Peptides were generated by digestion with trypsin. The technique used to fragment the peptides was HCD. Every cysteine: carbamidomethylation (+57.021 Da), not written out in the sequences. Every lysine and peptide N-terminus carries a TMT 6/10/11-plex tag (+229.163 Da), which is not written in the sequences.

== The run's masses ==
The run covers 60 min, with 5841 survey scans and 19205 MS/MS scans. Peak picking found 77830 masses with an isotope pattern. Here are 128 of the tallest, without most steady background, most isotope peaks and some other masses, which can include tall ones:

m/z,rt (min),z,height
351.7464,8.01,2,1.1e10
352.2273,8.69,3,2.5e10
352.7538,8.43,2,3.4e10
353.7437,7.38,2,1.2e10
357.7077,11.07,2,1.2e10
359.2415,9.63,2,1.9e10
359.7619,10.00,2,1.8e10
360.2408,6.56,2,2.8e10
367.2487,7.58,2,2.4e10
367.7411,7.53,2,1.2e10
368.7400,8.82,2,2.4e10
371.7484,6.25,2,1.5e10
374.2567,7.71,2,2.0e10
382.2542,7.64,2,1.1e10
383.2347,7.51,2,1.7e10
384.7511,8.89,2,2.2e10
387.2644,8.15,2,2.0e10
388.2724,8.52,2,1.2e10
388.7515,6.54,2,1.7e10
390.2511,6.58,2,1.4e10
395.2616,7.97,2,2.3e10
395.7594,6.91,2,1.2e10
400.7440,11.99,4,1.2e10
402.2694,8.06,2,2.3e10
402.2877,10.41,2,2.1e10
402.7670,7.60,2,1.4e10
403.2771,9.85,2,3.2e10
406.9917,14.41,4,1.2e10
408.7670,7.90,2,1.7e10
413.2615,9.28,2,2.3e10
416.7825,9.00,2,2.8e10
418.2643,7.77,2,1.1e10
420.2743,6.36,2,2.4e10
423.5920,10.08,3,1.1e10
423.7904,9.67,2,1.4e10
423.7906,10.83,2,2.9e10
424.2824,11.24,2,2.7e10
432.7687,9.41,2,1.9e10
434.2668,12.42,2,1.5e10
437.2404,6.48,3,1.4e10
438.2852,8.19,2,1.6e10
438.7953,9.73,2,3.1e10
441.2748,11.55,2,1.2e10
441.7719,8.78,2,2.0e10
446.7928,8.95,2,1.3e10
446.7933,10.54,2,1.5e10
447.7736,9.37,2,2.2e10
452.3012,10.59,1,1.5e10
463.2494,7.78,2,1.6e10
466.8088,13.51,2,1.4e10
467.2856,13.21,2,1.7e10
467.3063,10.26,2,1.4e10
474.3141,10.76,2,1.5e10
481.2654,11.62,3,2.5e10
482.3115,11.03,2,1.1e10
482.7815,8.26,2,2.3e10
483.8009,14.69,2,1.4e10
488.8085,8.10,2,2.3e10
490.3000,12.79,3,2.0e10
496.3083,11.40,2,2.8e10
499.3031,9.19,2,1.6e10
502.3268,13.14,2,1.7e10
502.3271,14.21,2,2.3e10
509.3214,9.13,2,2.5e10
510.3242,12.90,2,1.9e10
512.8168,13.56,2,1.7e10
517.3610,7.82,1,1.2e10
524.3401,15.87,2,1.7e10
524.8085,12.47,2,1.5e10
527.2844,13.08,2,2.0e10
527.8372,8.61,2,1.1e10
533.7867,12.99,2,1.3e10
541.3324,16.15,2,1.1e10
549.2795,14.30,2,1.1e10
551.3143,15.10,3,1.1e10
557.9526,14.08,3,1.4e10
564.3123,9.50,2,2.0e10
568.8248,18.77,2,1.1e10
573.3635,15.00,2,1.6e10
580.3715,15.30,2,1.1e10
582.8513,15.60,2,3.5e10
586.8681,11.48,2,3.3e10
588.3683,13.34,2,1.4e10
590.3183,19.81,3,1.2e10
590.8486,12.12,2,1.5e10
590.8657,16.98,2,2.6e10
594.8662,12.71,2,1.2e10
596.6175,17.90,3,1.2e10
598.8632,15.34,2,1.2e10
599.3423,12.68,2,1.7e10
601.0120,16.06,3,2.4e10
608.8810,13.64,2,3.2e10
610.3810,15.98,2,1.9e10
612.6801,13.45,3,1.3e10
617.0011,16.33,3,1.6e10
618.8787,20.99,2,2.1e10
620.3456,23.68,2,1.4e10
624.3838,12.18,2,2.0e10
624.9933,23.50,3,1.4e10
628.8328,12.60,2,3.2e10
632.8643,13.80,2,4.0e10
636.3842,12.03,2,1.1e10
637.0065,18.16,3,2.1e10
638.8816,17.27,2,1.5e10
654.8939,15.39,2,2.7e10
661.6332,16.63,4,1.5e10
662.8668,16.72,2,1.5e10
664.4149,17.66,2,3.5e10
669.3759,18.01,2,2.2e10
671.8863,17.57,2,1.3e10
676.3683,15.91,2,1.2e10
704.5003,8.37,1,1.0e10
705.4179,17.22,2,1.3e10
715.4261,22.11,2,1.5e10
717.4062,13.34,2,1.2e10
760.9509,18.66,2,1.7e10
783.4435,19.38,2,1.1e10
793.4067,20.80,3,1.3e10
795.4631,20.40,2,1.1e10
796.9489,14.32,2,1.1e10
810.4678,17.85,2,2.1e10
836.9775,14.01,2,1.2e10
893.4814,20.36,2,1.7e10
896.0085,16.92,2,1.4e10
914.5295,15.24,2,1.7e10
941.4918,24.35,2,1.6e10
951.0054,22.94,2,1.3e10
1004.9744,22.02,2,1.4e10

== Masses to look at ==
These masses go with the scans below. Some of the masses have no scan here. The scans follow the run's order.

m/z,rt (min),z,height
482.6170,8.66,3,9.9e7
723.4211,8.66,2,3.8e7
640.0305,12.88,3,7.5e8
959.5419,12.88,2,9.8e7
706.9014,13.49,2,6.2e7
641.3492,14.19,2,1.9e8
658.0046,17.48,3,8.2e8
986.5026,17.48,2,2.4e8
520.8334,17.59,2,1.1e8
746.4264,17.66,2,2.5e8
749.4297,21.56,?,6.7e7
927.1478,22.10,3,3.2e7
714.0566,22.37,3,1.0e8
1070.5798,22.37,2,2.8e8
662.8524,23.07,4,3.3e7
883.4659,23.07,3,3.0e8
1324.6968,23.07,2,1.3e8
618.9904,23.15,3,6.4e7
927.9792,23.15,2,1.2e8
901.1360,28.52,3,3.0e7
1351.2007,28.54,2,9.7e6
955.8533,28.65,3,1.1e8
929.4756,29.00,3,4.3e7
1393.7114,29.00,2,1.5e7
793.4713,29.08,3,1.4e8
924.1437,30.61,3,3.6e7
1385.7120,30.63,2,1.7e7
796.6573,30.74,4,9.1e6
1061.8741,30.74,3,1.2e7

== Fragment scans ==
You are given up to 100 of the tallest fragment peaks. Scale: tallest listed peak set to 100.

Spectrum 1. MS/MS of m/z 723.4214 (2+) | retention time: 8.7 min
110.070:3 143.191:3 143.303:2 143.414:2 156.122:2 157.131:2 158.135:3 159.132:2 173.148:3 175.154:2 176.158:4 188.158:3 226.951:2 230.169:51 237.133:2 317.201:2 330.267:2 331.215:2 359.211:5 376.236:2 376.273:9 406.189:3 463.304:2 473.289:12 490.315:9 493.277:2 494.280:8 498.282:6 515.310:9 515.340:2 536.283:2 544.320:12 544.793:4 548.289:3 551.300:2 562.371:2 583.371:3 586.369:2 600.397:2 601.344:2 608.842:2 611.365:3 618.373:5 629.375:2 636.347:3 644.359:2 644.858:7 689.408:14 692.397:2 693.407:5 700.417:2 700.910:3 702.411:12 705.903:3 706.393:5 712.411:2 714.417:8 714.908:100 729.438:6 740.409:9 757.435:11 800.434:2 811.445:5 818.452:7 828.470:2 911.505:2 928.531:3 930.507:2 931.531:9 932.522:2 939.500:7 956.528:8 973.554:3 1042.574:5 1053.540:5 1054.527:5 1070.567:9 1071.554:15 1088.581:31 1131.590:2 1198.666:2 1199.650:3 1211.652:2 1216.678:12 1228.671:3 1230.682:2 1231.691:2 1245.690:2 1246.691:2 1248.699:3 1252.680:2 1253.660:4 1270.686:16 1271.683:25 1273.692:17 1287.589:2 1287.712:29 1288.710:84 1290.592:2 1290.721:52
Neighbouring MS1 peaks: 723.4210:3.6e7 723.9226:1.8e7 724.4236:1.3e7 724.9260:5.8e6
Peaks accounted for:
y1 376.273
y2 490.315
y3 618.373
y4 689.408
y5 818.452
y6 931.531
y7++ 544.320
b1 359.211
b2 515.310
b4 757.435
b5 828.470
b6 956.528
b7 1070.567
y2-NH3 473.289
y3-NH3 601.344
y5-H2O 800.434
b2-NH3 498.282
b3-NH3 611.365
b4-NH3 740.409
b5-NH3 811.445
b6-NH3 939.500
b7-NH3 1053.540
a1 331.215
a3 600.397
a4 729.438
a6 928.531
a7 1042.574
precursor-H2O++ 714.417
precursor-NH3++ 714.908
cleaved tag 230.169
Candidates:
1. ERIEAQNK	0.99

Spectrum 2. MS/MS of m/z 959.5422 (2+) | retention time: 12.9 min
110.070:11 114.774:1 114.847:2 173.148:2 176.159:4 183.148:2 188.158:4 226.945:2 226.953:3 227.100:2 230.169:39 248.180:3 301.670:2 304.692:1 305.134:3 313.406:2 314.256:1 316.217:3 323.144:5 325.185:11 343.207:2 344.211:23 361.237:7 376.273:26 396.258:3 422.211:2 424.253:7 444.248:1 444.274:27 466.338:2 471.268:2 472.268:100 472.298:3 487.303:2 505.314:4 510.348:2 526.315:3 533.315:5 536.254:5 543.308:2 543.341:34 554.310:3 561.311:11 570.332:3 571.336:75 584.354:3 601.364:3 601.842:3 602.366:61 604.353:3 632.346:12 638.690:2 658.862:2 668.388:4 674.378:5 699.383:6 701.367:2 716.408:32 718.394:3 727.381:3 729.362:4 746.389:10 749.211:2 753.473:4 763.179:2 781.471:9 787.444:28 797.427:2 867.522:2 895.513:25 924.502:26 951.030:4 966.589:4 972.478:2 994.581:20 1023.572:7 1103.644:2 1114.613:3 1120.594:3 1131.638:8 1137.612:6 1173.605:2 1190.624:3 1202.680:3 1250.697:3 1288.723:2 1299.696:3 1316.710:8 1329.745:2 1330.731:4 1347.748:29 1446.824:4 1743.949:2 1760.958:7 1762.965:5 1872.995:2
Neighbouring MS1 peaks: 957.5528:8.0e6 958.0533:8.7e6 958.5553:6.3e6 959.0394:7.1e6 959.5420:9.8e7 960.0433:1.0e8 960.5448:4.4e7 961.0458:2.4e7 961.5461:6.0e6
Peaks accounted for:
y1 376.273
y2 505.314
y3 602.366
y4 716.408
y5 787.444
y6 924.502
y7 1023.572
y8 1137.612
y9 1250.697
y10 1347.748
y10++ 674.378
y11 1446.824
b1 344.211
b2 472.268
b3 571.336
b4 668.388
b5 781.471
b6 895.513
b7 994.581
b8 1131.638
b9 1202.680
b9++ 601.842
b10 1316.710
b10++ 658.862
y2-H2O 487.303
y3-H2O 584.354
y4-NH3 699.383
y8-NH3 1120.594
y10-H2O 1329.745
y10-NH3 1330.731
b3-NH3 554.310
b8-NH3 1114.613
b10-NH3 1299.696
a1 316.217
a2 444.274
a3 543.341
a5 753.473
a6 867.522
a7 966.589
a8 1103.644
a10 1288.723
precursor-NH3++ 951.030
internal PE 227.100
internal HAN 323.144
internal QVP 325.185
internal NVHA 422.211
internal VPIN 424.253
internal PINVH 561.311
internal PINVHA 632.346
immonium H 110.070
cleaved tag 230.169
Candidates:
1. NQVPINVHANPEK	0.99

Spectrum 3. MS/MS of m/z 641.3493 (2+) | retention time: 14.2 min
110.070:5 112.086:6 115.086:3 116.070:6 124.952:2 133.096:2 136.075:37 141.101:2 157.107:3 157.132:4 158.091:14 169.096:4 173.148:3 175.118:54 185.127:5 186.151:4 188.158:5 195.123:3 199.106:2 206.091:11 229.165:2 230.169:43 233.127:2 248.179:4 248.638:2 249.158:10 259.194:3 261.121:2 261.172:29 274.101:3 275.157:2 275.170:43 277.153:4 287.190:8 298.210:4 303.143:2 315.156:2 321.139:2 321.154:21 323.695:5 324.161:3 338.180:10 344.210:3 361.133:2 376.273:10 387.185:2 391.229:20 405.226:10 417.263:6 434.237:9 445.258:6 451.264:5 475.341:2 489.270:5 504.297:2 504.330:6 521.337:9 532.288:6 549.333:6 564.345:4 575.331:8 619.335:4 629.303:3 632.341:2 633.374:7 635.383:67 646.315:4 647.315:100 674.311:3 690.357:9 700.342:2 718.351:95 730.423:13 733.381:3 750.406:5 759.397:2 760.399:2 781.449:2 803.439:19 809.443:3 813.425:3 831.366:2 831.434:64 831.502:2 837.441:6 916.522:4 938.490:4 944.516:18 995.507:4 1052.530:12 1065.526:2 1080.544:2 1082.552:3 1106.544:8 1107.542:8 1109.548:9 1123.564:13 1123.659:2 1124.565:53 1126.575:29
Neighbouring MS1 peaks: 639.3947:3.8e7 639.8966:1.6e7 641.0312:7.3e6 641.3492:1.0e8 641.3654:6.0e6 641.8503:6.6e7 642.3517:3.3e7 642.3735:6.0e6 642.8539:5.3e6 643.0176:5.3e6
Peaks accounted for:
y1 175.118
y2 338.180
y3 451.264
y4 564.345
y5 635.383
y6 750.406
y7 837.441
y8 938.490
y9 995.507
b1 287.190
b2 344.210
b3 445.258
b4 532.288
b5 647.315
b6 718.351
b7 831.434
b8 944.516
y1-H2O 157.107
y1-NH3 158.091
y2-NH3 321.154
y3-NH3 434.237
y6-NH3 733.381
b5-H2O 629.303
b6-H2O 700.342
b7-H2O 813.425
a1 259.194
a3 417.263
a4 504.297
a6 690.357
a7 803.439
a8 916.522
precursor-H2O++ 632.341
internal AL-CO 157.132
internal AL 185.127
internal LY-CO 249.158
internal SDA 274.101
internal LY 277.153
internal ALL 298.210
internal GTSD 361.133
internal SDAL 387.185
immonium R-NH3 112.086
immonium Y 136.075
cleaved tag 230.169
Candidates:
1. GGTSDALLYR	0.99

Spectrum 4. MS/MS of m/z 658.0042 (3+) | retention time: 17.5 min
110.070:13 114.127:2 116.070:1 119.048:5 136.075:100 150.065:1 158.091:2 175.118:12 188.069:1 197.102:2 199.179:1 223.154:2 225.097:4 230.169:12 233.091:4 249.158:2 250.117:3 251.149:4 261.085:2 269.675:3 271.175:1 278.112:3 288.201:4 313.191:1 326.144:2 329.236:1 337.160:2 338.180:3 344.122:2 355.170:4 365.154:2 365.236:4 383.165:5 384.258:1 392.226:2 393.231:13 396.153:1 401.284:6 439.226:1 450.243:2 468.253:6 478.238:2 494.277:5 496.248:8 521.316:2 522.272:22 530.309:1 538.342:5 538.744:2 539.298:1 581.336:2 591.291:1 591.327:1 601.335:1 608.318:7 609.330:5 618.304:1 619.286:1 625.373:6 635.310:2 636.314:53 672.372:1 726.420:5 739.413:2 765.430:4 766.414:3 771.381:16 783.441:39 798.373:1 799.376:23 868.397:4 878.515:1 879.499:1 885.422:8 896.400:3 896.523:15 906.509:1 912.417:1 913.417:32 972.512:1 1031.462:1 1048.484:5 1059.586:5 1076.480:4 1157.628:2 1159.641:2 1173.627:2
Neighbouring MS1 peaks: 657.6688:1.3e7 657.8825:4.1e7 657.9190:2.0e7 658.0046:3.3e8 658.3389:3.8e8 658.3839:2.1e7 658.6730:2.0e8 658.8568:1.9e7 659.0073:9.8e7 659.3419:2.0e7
Peaks accounted for:
y1 175.118
y2 288.201
y3 401.284
y4 538.342
y4++ 269.675
y5 625.373
y5++ 313.191
y6 726.420
y7 783.441
y7++ 392.226
y8 896.523
y9 1059.586
y10 1173.627
b1 393.231
b2 522.272
b3 636.314
b4 799.376
b5 913.417
b6 1076.480
y1-NH3 158.091
y2-NH3 271.175
y3-NH3 384.258
y4-NH3 521.316
y7-H2O 765.430
y7-NH3 766.414
y8-H2O 878.515
y8-NH3 879.499
b3-H2O 618.304
b3-NH3 619.286
b5-NH3 896.400
a1 365.236
a2 494.277
a3 608.318
a4 771.381
a5 885.422
a6 1048.484
internal SH-CO 197.102
internal HL-CO 223.154
internal SH 225.097
internal NY-CO 250.117
internal HL 251.149
internal NY 278.112
internal TSH 326.144
internal SHL 338.180
internal GTSH 383.165
internal TSHL 439.226
immonium H 110.070
immonium Y 136.075
cleaved tag 230.169
Candidates:
1. YENYNYLGTSHLLR	0.99

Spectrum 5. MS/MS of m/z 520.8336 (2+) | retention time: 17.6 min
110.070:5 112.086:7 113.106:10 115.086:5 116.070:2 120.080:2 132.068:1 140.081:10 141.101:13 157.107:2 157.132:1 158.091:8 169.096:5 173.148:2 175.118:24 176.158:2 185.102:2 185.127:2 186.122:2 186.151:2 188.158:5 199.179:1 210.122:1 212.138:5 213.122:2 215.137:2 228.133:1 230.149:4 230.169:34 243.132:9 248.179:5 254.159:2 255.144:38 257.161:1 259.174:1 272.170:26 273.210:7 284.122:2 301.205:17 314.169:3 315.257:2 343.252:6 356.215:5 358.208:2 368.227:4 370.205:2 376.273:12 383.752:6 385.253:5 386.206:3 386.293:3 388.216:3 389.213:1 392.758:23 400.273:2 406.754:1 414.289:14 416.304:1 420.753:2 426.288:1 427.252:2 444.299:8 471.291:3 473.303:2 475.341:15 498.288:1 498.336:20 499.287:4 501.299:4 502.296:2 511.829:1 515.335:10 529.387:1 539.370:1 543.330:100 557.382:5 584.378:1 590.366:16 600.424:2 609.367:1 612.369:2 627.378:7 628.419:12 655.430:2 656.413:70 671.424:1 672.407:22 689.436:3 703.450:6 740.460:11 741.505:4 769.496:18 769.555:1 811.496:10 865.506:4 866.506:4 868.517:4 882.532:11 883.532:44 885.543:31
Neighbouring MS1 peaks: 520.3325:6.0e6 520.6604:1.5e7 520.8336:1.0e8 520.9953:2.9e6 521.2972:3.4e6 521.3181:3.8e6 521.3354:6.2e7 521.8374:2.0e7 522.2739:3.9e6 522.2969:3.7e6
Peaks accounted for:
y1 175.118
y2 272.170
y3 385.253
y4 498.336
y5 627.378
y6 740.460
b1 301.205
b2 414.289
b3 543.330
b4 656.413
b5 769.496
y1-H2O 157.107
y1-NH3 158.091
y2-H2O 254.159
y2-NH3 255.144
y3-NH3 368.227
y5-H2O 609.367
a1 273.210
a2 386.293
a3 515.335
a4 628.419
a5 741.505
precursor-H2O++ 511.829
internal LE-CO 215.137
internal LE 243.132
internal LEI 356.215
immonium R-NH3 112.086
cleaved tag 230.169
Candidates:
1. ALEIIPR	0.90

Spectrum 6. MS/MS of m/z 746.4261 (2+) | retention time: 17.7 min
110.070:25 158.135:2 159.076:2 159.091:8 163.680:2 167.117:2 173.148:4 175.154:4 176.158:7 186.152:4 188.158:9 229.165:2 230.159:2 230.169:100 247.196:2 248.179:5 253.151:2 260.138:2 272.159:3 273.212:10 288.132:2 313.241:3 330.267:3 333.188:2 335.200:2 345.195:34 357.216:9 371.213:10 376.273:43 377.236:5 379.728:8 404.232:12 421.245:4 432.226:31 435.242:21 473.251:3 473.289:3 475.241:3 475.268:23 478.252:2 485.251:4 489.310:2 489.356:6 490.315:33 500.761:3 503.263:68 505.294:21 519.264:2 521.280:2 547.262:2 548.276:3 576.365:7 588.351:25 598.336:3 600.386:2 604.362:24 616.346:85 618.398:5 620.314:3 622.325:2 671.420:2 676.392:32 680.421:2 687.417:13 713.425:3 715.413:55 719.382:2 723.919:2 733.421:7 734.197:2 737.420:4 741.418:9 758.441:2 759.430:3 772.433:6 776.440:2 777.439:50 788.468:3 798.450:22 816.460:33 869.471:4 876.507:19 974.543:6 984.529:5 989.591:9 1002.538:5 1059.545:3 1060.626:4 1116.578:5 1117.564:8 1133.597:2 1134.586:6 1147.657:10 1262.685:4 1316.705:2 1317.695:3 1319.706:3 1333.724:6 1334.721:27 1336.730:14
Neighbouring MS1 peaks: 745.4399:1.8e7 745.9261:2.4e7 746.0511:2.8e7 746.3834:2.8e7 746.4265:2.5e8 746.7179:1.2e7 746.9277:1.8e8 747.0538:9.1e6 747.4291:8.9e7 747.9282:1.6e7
Peaks accounted for:
y1 376.273
y2 490.315
y3 676.392
y4 777.439
y5 876.507
y6 989.591
y7 1060.626
y8 1147.657
b1 345.195
b2 432.226
b3 503.263
b4 616.346
b5 715.413
b6 816.460
b7 1002.538
b8 1116.578
y2-NH3 473.289
y4-H2O 759.430
b3-H2O 485.251
b4-H2O 598.336
b6-H2O 798.450
b7-H2O 984.529
a2 404.232
a3 475.268
a4 588.351
a5 687.417
a6 788.468
a7 974.543
precursor-H2O++ 737.420
internal SA 159.076
internal TW-CO 260.138
internal SAL 272.159
internal TW 288.132
immonium W 159.091
cleaved tag 230.169
Candidates:
1. DSALVTWNK	0.99

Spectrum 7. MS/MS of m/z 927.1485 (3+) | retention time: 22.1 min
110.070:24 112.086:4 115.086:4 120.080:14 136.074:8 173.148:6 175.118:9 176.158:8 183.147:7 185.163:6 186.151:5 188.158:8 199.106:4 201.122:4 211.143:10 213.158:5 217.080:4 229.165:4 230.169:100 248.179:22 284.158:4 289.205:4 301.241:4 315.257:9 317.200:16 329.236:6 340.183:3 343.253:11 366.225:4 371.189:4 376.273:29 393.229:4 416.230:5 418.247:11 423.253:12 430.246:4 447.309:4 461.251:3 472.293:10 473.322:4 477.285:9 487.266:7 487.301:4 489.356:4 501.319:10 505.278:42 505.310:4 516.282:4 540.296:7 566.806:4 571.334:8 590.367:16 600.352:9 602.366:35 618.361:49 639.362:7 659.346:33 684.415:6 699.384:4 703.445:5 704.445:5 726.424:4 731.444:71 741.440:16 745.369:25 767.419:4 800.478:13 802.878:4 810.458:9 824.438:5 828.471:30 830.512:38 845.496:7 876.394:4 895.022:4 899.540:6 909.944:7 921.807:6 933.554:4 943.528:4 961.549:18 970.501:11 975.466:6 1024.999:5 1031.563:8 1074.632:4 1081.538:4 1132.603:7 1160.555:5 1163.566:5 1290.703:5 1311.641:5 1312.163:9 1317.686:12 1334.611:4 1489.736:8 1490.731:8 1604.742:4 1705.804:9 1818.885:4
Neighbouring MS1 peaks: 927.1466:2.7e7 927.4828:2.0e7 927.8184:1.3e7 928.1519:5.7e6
Peaks accounted for:
y1 376.273
y2 505.310
y3 602.366
y5 845.496
y5++ 423.253
y7 1031.563
y7++ 516.282
y8 1132.603
y8++ 566.806
y10 1317.686
y10++ 659.346
y12 1489.736
y12++ 745.369
y13 1604.742
y13++ 802.878
y14 1705.804
y15 1818.885
y15++ 909.944
y16++ 975.466
y17++ 1024.999
y18++ 1081.538
b1 317.200
b2 418.247
b3 505.278
b4 618.361
b5 731.444
b6 830.512
b7 961.549
b8 1074.632
b10 1290.703
y2-H2O 487.301
y4-NH3 741.440
y5-NH3 828.471
b3-H2O 487.266
b4-H2O 600.352
b7-H2O 943.528
a1 289.205
a3 477.285
a4 590.367
a5 703.445
a7 933.554
internal LV-CO 185.163
internal SI 201.122
internal LV 213.158
internal TD 217.080
immonium R-NH3 112.086
cleaved tag 230.169
y12 isotope 1490.731
Candidates:
1. STSILVMLTDGDANTGESRPEK	0.99

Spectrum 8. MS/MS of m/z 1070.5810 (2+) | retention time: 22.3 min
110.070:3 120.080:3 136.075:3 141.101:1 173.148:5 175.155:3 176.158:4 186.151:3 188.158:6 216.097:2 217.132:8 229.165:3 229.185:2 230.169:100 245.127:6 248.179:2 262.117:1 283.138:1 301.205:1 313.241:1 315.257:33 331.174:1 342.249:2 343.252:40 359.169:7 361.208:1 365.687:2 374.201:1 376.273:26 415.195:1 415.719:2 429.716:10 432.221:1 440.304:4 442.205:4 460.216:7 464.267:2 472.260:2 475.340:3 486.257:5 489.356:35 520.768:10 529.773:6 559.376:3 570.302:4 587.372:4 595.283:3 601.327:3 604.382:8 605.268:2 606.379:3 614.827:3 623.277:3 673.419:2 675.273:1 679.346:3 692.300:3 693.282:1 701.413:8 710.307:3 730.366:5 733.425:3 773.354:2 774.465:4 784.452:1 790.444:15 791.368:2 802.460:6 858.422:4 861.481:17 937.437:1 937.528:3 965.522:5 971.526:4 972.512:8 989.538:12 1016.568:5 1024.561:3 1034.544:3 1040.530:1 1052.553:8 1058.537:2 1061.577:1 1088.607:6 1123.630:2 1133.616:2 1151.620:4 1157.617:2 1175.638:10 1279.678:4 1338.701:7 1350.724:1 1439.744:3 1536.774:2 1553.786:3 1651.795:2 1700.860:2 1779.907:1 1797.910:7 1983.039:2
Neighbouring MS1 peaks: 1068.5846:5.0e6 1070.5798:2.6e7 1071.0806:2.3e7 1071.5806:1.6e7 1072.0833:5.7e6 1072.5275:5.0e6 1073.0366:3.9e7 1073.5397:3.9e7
Peaks accounted for:
y1 376.273
y2 489.356
y3 604.382
y4 733.425
y5 790.444
y6 861.481
y7 989.538
y8 1088.607
y9 1175.638
y10 1338.701
y11 1439.744
y12 1553.786
y13 1700.860
y14 1797.910
b1 343.252
b2 440.304
b3 587.372
b4 701.413
b5 802.460
b6 965.522
b7 1052.553
b8 1151.620
b9 1279.678
b10 1350.724
b12 1536.774
b13 1651.795
y7-H2O 971.526
y7-NH3 972.512
y9-H2O 1157.617
y14-H2O 1779.907
b5-H2O 784.452
b7-H2O 1034.544
b8-H2O 1133.616
a1 315.257
a3 559.376
a4 673.419
a5 774.465
a6 937.528
a7 1024.561
a8 1123.630
precursor-H2O++ 1061.577
internal NT 216.097
internal PF-CO 217.132
internal PF 245.127
internal FN 262.117
internal PFN 359.169
internal PFNT 460.216
internal PFNTY 623.277
internal PFNTYS 710.307
immonium F 120.080
immonium Y 136.075
cleaved tag 230.169
Candidates:
1. LPFNTYSVQAGEDLK	0.99

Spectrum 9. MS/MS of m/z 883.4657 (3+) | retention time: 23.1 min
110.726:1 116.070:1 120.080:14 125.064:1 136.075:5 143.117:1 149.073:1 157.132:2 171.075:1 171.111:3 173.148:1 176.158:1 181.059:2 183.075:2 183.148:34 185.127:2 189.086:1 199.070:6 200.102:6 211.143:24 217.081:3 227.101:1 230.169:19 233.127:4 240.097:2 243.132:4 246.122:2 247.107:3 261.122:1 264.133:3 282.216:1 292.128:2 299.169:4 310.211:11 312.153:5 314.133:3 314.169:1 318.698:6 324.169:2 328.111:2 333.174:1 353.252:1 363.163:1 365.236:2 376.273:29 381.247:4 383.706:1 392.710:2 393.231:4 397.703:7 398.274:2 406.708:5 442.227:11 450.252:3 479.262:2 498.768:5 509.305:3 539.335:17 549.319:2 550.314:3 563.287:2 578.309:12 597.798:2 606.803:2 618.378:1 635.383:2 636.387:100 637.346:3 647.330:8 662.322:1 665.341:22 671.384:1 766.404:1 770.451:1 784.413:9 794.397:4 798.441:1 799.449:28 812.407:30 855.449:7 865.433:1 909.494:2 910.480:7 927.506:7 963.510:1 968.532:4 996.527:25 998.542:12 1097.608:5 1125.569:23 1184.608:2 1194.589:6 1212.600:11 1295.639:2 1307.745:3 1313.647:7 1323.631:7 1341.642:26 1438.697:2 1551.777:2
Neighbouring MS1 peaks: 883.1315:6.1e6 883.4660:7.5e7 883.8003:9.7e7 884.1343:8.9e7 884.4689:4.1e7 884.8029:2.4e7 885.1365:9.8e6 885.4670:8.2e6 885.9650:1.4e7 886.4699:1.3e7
Peaks accounted for:
y1 376.273
y2 539.335
y3 636.387
y3++ 318.698
y4 799.449
y5 927.506
y6 998.542
y7 1097.608
y9 1307.745
b1 393.231
b2 450.252
b3 578.309
b4 665.341
b5 812.407
b7 996.527
b8 1125.569
b9 1212.600
b10 1341.642
b11 1438.697
b12 1551.777
y3-H2O 618.378
y5-NH3 910.480
b4-H2O 647.330
b5-H2O 794.397
b6-H2O 865.433
b9-H2O 1194.589
b10-H2O 1323.631
a1 365.236
a3 550.314
a4 637.346
a5 784.413
a7 968.532
a9 1184.608
a10 1313.647
internal VA-CO 143.117
internal AL-CO 157.132
internal VA 171.111
internal PI-CO 183.148
internal AL 185.127
internal ES-CO 189.086
internal ES-H2O 199.070
internal AQ 200.102
internal PI 211.143
internal ES 217.081
internal EP 227.101
internal YP-CO 233.127
internal LE 243.132
internal YP 261.122
internal QY-CO 264.133
internal QY 292.128
internal VAQ 299.169
internal PIV 310.211
internal SEP 314.133
internal ALE 314.169
internal QSF 363.163
internal PIVA 381.247
internal PIVAQ 509.305
immonium F 120.080
immonium Y 136.075
cleaved tag 230.169
Candidates:
1. YGQSFALESEPIVAQYPYK	0.99

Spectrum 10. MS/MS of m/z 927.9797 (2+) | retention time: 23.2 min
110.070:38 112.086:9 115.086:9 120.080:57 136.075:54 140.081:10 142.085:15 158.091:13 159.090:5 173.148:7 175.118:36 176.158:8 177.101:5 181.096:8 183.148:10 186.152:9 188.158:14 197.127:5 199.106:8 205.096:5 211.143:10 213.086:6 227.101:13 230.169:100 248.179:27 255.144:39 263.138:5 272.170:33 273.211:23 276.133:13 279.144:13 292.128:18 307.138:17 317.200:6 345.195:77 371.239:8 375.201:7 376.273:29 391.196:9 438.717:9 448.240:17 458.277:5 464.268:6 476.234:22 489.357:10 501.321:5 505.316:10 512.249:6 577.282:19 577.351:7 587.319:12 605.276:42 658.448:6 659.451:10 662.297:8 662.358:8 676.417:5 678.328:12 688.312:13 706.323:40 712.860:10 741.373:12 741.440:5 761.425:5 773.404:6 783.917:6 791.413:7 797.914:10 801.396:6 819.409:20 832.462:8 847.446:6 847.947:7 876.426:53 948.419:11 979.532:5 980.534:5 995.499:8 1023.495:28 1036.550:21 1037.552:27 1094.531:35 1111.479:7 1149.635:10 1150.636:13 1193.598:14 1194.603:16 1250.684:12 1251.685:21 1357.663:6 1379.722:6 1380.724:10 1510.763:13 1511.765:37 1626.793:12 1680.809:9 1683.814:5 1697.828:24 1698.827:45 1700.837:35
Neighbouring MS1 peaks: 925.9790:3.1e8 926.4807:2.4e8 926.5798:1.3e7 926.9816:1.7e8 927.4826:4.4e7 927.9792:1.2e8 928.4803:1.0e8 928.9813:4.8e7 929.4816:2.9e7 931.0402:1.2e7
Peaks accounted for:
y1 175.118
y2 272.170
y3 371.239
y5 662.358
y6 761.425
y7 832.462
y8 979.532
y9 1036.550
y10 1149.635
y11 1250.684
y12 1379.722
y13 1510.763
b1 345.195
b2 476.234
b3 605.276
b4 706.323
b5 819.409
b6 876.426
b7 1023.495
b8 1094.531
b9 1193.598
y1-NH3 158.091
y2-NH3 255.144
b4-H2O 688.312
b5-H2O 801.396
a1 317.200
a2 448.240
a3 577.282
a4 678.328
a5 791.413
a7 995.499
internal GF-CO 177.101
internal VP 197.127
internal GF 205.096
internal VY 263.138
internal GFA 276.133
internal YQ 292.128
internal GFAV 375.201
internal VYQ 391.196
immonium R-NH3 112.086
immonium F 120.080
immonium Y 136.075
cleaved tag 230.169
y8 isotope 980.534
y9 isotope 1037.552
y10 isotope 1150.636
b9 isotope 1194.603
Candidates:
1. DMETIGFAVYQVPR	0.99

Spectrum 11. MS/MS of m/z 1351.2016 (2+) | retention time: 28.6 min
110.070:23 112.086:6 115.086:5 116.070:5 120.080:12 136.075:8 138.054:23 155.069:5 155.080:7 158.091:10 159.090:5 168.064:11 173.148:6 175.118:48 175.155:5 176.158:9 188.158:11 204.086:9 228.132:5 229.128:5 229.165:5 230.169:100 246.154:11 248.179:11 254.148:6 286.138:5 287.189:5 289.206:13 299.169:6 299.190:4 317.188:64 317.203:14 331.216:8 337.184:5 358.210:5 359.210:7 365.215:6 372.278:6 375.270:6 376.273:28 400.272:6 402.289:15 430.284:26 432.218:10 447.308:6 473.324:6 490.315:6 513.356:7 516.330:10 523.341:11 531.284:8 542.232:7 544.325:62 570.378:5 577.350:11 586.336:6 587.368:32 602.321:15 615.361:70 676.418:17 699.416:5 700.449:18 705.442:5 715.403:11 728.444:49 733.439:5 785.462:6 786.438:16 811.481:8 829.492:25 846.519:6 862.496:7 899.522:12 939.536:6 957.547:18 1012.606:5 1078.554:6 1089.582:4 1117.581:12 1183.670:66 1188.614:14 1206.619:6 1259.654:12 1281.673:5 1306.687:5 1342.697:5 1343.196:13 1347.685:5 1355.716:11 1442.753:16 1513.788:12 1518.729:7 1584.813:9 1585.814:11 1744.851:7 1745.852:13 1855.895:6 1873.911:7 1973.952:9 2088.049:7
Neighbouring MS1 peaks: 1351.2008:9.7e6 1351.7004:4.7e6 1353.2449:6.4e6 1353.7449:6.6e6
Peaks accounted for:
y1 175.118
y2 246.154
y3 317.188
y4 432.218
y5 531.284
y6 602.321
y7 715.403
y8 786.438
y9 899.522
y10 1012.606
y12 1183.670
y14 1355.716
y15 1442.753
y16 1513.788
y17 1584.813
y18 1744.851
y20 1973.952
b1 317.203
b2 430.284
b3 544.325
b4 615.361
b5 728.444
b6 829.492
b7 957.547
b8 1117.581
b9 1188.614
b10 1259.654
b13 1518.729
y1-NH3 158.091
y2-NH3 229.128
y13-NH3 1281.673
y19-NH3 1855.895
b6-H2O 811.481
b7-H2O 939.536
a1 289.206
a2 402.289
a3 516.330
a4 587.368
a5 700.449
a8 1089.582
precursor-NH3++ 1342.697
internal LN 228.132
internal AVD 286.138
internal LNA 299.169
immonium R-NH3 112.086
cleaved tag 230.169
precursor-NH3++ isotope 1343.196
y17 isotope 1585.814
y18 isotope 1745.852
Candidates:
1. SLNALTQCAASGDGNILALAVDAAR	0.99

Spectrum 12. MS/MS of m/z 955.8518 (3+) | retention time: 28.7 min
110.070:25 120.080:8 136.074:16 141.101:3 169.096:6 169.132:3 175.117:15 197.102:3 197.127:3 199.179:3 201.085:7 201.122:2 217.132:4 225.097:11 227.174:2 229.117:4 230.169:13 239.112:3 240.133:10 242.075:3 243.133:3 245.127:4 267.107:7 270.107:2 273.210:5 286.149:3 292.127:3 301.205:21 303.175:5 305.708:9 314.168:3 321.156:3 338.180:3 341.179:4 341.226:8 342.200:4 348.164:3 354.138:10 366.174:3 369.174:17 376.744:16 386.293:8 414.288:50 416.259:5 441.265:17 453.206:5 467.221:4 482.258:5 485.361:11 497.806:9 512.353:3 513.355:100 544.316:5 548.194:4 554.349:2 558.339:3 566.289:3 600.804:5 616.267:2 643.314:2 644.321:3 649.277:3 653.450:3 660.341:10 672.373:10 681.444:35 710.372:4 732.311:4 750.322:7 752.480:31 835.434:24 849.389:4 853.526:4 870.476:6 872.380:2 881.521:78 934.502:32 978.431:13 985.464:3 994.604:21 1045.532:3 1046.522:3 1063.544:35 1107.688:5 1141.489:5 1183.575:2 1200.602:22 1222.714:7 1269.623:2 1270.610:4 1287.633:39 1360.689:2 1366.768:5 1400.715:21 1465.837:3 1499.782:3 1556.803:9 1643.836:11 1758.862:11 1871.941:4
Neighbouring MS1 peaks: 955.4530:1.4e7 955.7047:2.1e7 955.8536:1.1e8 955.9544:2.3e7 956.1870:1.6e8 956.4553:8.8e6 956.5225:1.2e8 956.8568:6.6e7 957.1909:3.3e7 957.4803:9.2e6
Peaks accounted for:
y1 175.117
y2 303.175
y3 416.259
y4 544.316
y5 672.373
y6 835.434
y7 934.502
y8 1063.544
y9 1200.602
y9++ 600.804
y10 1287.633
y10++ 644.321
y11 1400.715
y12 1499.782
y13 1556.803
y14 1643.836
y15 1758.862
y16 1871.941
b1 301.205
b2 414.288
b3 513.355
b5 681.444
b6 752.480
b7 881.521
b8 994.604
b9 1107.688
b10 1222.714
b12 1366.768
b13 1465.837
y2-NH3 286.149
y8-H2O 1045.532
y8-NH3 1046.522
y9-NH3 1183.575
y10-H2O 1269.623
y10-NH3 1270.610
a1 273.210
a2 386.293
a3 485.361
a5 653.450
a7 853.526
internal PA-CO 141.101
internal PA 169.096
internal VP-CO 169.132
internal SH-CO 197.102
internal VP 197.127
internal LL-CO 199.179
internal AE 201.085
internal IS 201.122
internal SH 225.097
internal LL 227.174
internal LD 229.117
internal HE-CO 239.112
internal PAA 240.133
internal EL 243.133
internal HE 267.107
internal YQ 292.127
internal AEL 314.168
internal ISH 338.180
internal LLD 342.200
internal HEV-H2O 348.164
internal SHE 354.138
internal HEV 366.174
internal PAAE 369.174
internal SHEV 453.206
internal ISHE 467.221
internal PAAEL 482.258
immonium H 110.070
immonium Y 136.074
cleaved tag 230.169
Candidates:
1. ALVPAAELLDSGVISHEVYQQLQR	0.99
Further peaks fit a co-eluting peptide: DGSCTVEYVPFTPGDYDVNITFGGQPIPGSPFR/4 at m/z 955.46, with b4 649.277, y6 660.341, b5 750.322, b6 849.389, y8 870.476, b7 978.431, b8 1141.489, y13 1360.689

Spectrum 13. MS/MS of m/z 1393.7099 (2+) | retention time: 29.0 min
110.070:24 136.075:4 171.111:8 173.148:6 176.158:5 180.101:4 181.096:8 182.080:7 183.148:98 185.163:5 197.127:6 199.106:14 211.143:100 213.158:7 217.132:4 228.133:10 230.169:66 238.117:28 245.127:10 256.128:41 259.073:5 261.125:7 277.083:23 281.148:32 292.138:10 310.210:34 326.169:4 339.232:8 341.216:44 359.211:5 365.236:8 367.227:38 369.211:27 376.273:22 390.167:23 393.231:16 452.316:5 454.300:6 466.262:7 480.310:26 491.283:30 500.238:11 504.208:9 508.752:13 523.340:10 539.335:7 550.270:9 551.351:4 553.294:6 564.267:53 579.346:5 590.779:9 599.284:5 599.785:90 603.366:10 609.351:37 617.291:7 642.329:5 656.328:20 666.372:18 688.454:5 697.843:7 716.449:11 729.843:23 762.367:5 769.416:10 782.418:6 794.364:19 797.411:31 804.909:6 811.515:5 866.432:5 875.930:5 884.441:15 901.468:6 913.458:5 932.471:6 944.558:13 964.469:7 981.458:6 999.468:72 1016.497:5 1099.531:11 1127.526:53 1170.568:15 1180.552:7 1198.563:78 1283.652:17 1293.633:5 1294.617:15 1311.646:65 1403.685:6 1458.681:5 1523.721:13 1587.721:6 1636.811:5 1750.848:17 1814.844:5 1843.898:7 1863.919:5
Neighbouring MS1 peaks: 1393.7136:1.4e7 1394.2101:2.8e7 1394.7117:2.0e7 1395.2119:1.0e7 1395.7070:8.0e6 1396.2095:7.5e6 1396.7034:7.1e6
Peaks accounted for:
y1 182.080
y2 281.148
y4 491.283
b1 367.227
b2 480.310
b3 609.351
b4 666.372
b5 797.411
b6 884.441
b7 999.468
b8 1127.526
b9 1198.563
b10 1311.646
b11 1458.681
b11++ 729.843
b12 1587.721
b12++ 794.364
b14 1814.844
b15++ 964.469
b6-H2O 866.432
b7-H2O 981.458
b9-H2O 1180.552
b10-H2O 1293.633
b10-NH3 1294.617
b12-CH4SO 1523.721
b13-CH4SO 1636.811
b14-CH4SO 1750.848
a1 339.232
a2 452.316
a5 769.416
a8 1099.531
a9 1170.568
a10 1283.652
internal PTG-H2O 238.117
internal PTG 256.128
internal PIV 310.210
internal LNL 341.216
internal LPTG 369.211
internal IM[Oxidation]E 390.167
internal PTGIP 466.262
internal M[Oxidation]ELN 504.208
internal PTGIPI 579.346
immonium H 110.070
immonium Y 136.075
cleaved tag 230.169
Candidates:
1. HLEGMSDQAIM[Oxidation]ELNLPTGIPIVY	0.99

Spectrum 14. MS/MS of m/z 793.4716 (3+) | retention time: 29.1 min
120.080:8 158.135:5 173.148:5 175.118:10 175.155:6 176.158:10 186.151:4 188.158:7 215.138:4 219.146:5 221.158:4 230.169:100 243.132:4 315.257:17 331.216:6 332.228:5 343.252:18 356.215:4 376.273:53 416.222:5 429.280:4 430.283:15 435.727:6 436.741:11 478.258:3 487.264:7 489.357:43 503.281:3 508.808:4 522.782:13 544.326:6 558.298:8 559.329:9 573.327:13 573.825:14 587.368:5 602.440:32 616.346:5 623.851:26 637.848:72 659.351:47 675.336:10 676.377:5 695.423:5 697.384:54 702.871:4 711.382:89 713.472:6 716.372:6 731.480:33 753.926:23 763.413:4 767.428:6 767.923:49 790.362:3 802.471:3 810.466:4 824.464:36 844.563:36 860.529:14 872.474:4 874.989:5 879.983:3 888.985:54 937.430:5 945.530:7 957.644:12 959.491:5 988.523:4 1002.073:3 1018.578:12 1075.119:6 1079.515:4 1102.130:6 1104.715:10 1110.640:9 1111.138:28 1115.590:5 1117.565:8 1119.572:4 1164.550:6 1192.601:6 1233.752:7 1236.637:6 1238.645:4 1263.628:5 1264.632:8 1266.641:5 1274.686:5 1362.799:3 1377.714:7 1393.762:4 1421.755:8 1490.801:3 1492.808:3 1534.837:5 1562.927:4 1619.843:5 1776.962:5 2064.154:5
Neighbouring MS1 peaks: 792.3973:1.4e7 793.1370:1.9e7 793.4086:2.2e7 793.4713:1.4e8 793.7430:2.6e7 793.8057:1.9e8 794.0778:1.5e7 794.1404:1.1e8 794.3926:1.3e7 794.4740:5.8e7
Peaks accounted for:
y1 376.273
y2 489.357
y3 602.440
y4 731.480
y5 844.563
y6 957.644
y7 1104.715
y8 1233.752
y9 1362.799
y10++ 860.529
y13++ 1018.578
b1 343.252
b2 430.283
b3 544.326
b4 659.351
b5++ 508.808
b6++ 573.327
b7 1274.686
b7++ 637.848
b8 1421.755
b8++ 711.382
b9 1534.837
b9++ 767.923
b10++ 824.464
b11 1776.962
b11++ 888.985
b12++ 945.530
b13++ 1002.073
y4-H2O 713.472
b8-NH3++ 702.871
b11-H2O++ 879.983
a1 315.257
a8 1393.762
internal LE-CO 215.138
internal LE 243.132
internal ILE 356.215
internal EFIL 503.281
internal KEE 616.346
internal NDKE 716.372
internal KEEF 763.413
immonium F 120.080
cleaved tag 230.169
b6++ isotope 573.825
Candidates:
1. LSNDKEEFILEILK	0.99
Further peaks fit a co-eluting peptide: RGTGGVDTAAVGAVFDISNADR/3 at m/z 793.41, with y1 175.118, y6 675.336, y7 790.362, b7 872.474, y8 937.430, b10 1115.590, y11 1164.550, y12 1263.628

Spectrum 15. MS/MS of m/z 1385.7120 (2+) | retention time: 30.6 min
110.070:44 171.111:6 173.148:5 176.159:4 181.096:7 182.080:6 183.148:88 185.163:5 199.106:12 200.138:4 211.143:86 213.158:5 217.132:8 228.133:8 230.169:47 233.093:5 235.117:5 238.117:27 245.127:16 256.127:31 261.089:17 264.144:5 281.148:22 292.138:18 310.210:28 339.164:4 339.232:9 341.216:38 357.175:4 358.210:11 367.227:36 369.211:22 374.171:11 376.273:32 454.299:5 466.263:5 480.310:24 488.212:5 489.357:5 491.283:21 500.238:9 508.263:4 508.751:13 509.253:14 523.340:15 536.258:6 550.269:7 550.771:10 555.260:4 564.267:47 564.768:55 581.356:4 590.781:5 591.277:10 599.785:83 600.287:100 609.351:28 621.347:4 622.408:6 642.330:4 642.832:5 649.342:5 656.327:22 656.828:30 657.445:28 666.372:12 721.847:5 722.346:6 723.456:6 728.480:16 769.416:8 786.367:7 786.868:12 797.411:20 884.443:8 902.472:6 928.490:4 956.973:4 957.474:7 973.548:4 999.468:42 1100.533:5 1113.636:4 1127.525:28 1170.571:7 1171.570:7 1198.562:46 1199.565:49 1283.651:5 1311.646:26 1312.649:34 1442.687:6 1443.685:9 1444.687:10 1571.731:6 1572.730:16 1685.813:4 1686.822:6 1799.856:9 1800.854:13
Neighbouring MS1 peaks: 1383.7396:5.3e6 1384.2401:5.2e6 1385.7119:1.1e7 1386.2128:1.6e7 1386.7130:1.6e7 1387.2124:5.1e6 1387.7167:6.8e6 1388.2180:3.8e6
Compared with scan 13, the neutral mass is about 16.00 Da lighter. The peaks in common include scan 13's b6, b7, b8, b9, b10, y1, y2 and y4. Moved by the same mass, divided by the ion's charge: scan 13's b11 to 1442.687, b11++ to 721.847, b12 to 1571.731, b12++ to 786.367.
Peaks accounted for:
y1 182.080
y2 281.148
y4 491.283
b1 367.227
b2 480.310
b3 609.351
b4 666.372
b5 797.411
b6 884.443
b7 999.468
b8 1127.525
b9 1198.562
b10 1311.646
b11 1442.687
b11++ 721.847
b12 1571.731
b12++ 786.367
a1 339.232
a3 581.356
a5 769.416
a9 1170.571
a10 1283.651
internal PTG-H2O 238.117
internal PTG 256.127
internal PIV 310.210
internal ELN-H2O 339.164
internal LNL 341.216
internal ELN 357.175
internal LPTG 369.211
internal IME 374.171
internal PTGIP 466.263
internal MELN 488.212
immonium H 110.070
cleaved tag 230.169
b11++ isotope 722.346
b12++ isotope 786.868
a9 isotope 1171.570
b9 isotope 1199.565
b10 isotope 1312.649
b11 isotope 1443.685
b11 2nd isotope 1444.687
Candidates:
1. HLEGMSDQAIMELNLPTGIPIVY	0.99

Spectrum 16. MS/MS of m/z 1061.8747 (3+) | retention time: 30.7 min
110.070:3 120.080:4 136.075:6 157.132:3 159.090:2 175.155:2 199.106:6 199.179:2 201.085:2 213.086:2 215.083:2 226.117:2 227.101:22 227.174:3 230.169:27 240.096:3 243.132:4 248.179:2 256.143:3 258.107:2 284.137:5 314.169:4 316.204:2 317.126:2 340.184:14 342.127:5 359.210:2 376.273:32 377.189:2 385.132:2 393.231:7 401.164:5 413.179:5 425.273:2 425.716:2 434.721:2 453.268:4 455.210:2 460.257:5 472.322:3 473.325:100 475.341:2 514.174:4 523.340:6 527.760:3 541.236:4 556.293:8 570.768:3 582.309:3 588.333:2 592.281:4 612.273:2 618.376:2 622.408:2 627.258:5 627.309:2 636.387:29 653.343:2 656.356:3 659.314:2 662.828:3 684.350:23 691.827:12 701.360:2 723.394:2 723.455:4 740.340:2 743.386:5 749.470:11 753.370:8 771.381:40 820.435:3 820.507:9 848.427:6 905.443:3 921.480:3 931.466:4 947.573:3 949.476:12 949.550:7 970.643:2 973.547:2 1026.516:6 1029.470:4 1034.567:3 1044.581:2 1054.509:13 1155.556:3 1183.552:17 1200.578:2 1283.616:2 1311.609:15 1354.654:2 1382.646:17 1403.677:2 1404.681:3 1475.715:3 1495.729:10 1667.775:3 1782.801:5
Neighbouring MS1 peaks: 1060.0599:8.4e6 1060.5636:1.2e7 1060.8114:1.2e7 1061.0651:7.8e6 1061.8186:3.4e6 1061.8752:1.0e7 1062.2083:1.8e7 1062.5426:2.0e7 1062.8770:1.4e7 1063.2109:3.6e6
Peaks accounted for:
y1 376.273
y2 473.325
y3 636.387
y4 749.470
y5 820.507
y6 949.550
b1 393.231
b2 556.293
b3 684.350
b4 771.381
b6 1054.509
b7 1183.552
b8 1311.609
b9 1382.646
b10 1495.729
b12 1667.775
b13 1782.801
y3-H2O 618.376
b4-H2O 753.370
a3 656.356
a4 743.386
a6 1026.516
a7 1155.556
a8 1283.616
a9 1354.654
internal PE-CO 199.106
internal LL-CO 199.179
internal EA 201.085
internal DP 213.086
internal PE 227.101
internal LL 227.174
internal EQ-H2O 240.096
internal EL 243.132
internal PW-CO 256.143
internal EQ 258.107
internal PW 284.137
internal LEA 314.169
internal PEL 340.184
internal DPE 342.127
internal GDDP 385.132
internal IGDD 401.164
internal PWE 413.179
internal PELL 453.268
internal DPEL 455.210
internal PWEQ 541.236
internal PELLE 582.309
internal PWEQA 612.273
internal PELLEA 653.343
immonium Y 136.075
immonium W 159.090
cleaved tag 230.169
Candidates:
1. YYQSPWEQAIGDDPELLEALYPK	0.99

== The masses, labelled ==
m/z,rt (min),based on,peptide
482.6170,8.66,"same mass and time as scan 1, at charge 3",ERIEAQNK
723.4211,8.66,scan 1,ERIEAQNK
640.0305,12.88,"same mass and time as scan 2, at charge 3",NQVPINVHANPEK
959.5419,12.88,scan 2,NQVPINVHANPEK
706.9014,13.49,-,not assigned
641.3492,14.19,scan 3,GGTSDALLYR
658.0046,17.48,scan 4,YENYNYLGTSHLLR
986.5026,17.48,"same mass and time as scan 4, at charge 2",YENYNYLGTSHLLR
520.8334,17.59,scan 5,ALEIIPR
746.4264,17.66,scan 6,DSALVTWNK
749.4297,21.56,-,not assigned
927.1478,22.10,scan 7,STSILVMLTDGDANTGESRPEK
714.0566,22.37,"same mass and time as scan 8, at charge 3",LPFNTYSVQAGEDLK
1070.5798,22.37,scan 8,LPFNTYSVQAGEDLK
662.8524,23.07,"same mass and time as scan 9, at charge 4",YGQSFALESEPIVAQYPYK
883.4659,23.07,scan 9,YGQSFALESEPIVAQYPYK
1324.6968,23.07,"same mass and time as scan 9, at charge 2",YGQSFALESEPIVAQYPYK
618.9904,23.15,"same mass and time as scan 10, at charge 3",DMETIGFAVYQVPR
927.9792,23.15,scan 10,DMETIGFAVYQVPR
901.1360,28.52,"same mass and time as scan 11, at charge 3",SLNALTQCAASGDGNILALAVDAAR
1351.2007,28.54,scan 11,SLNALTQCAASGDGNILALAVDAAR
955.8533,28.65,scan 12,ALVPAAELLDSGVISHEVYQQLQR
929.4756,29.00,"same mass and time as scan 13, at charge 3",HLEGMSDQAIM[Oxidation]ELNLPTGIPIVY
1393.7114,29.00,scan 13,HLEGMSDQAIM[Oxidation]ELNLPTGIPIVY
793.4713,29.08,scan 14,LSNDKEEFILEILK
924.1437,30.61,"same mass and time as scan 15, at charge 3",HLEGMSDQAIMELNLPTGIPIVY
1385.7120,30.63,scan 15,HLEGMSDQAIMELNLPTGIPIVY
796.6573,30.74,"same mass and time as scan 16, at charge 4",YYQSPWEQAIGDDPELLEALYPK
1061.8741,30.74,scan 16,YYQSPWEQAIGDDPELLEALYPK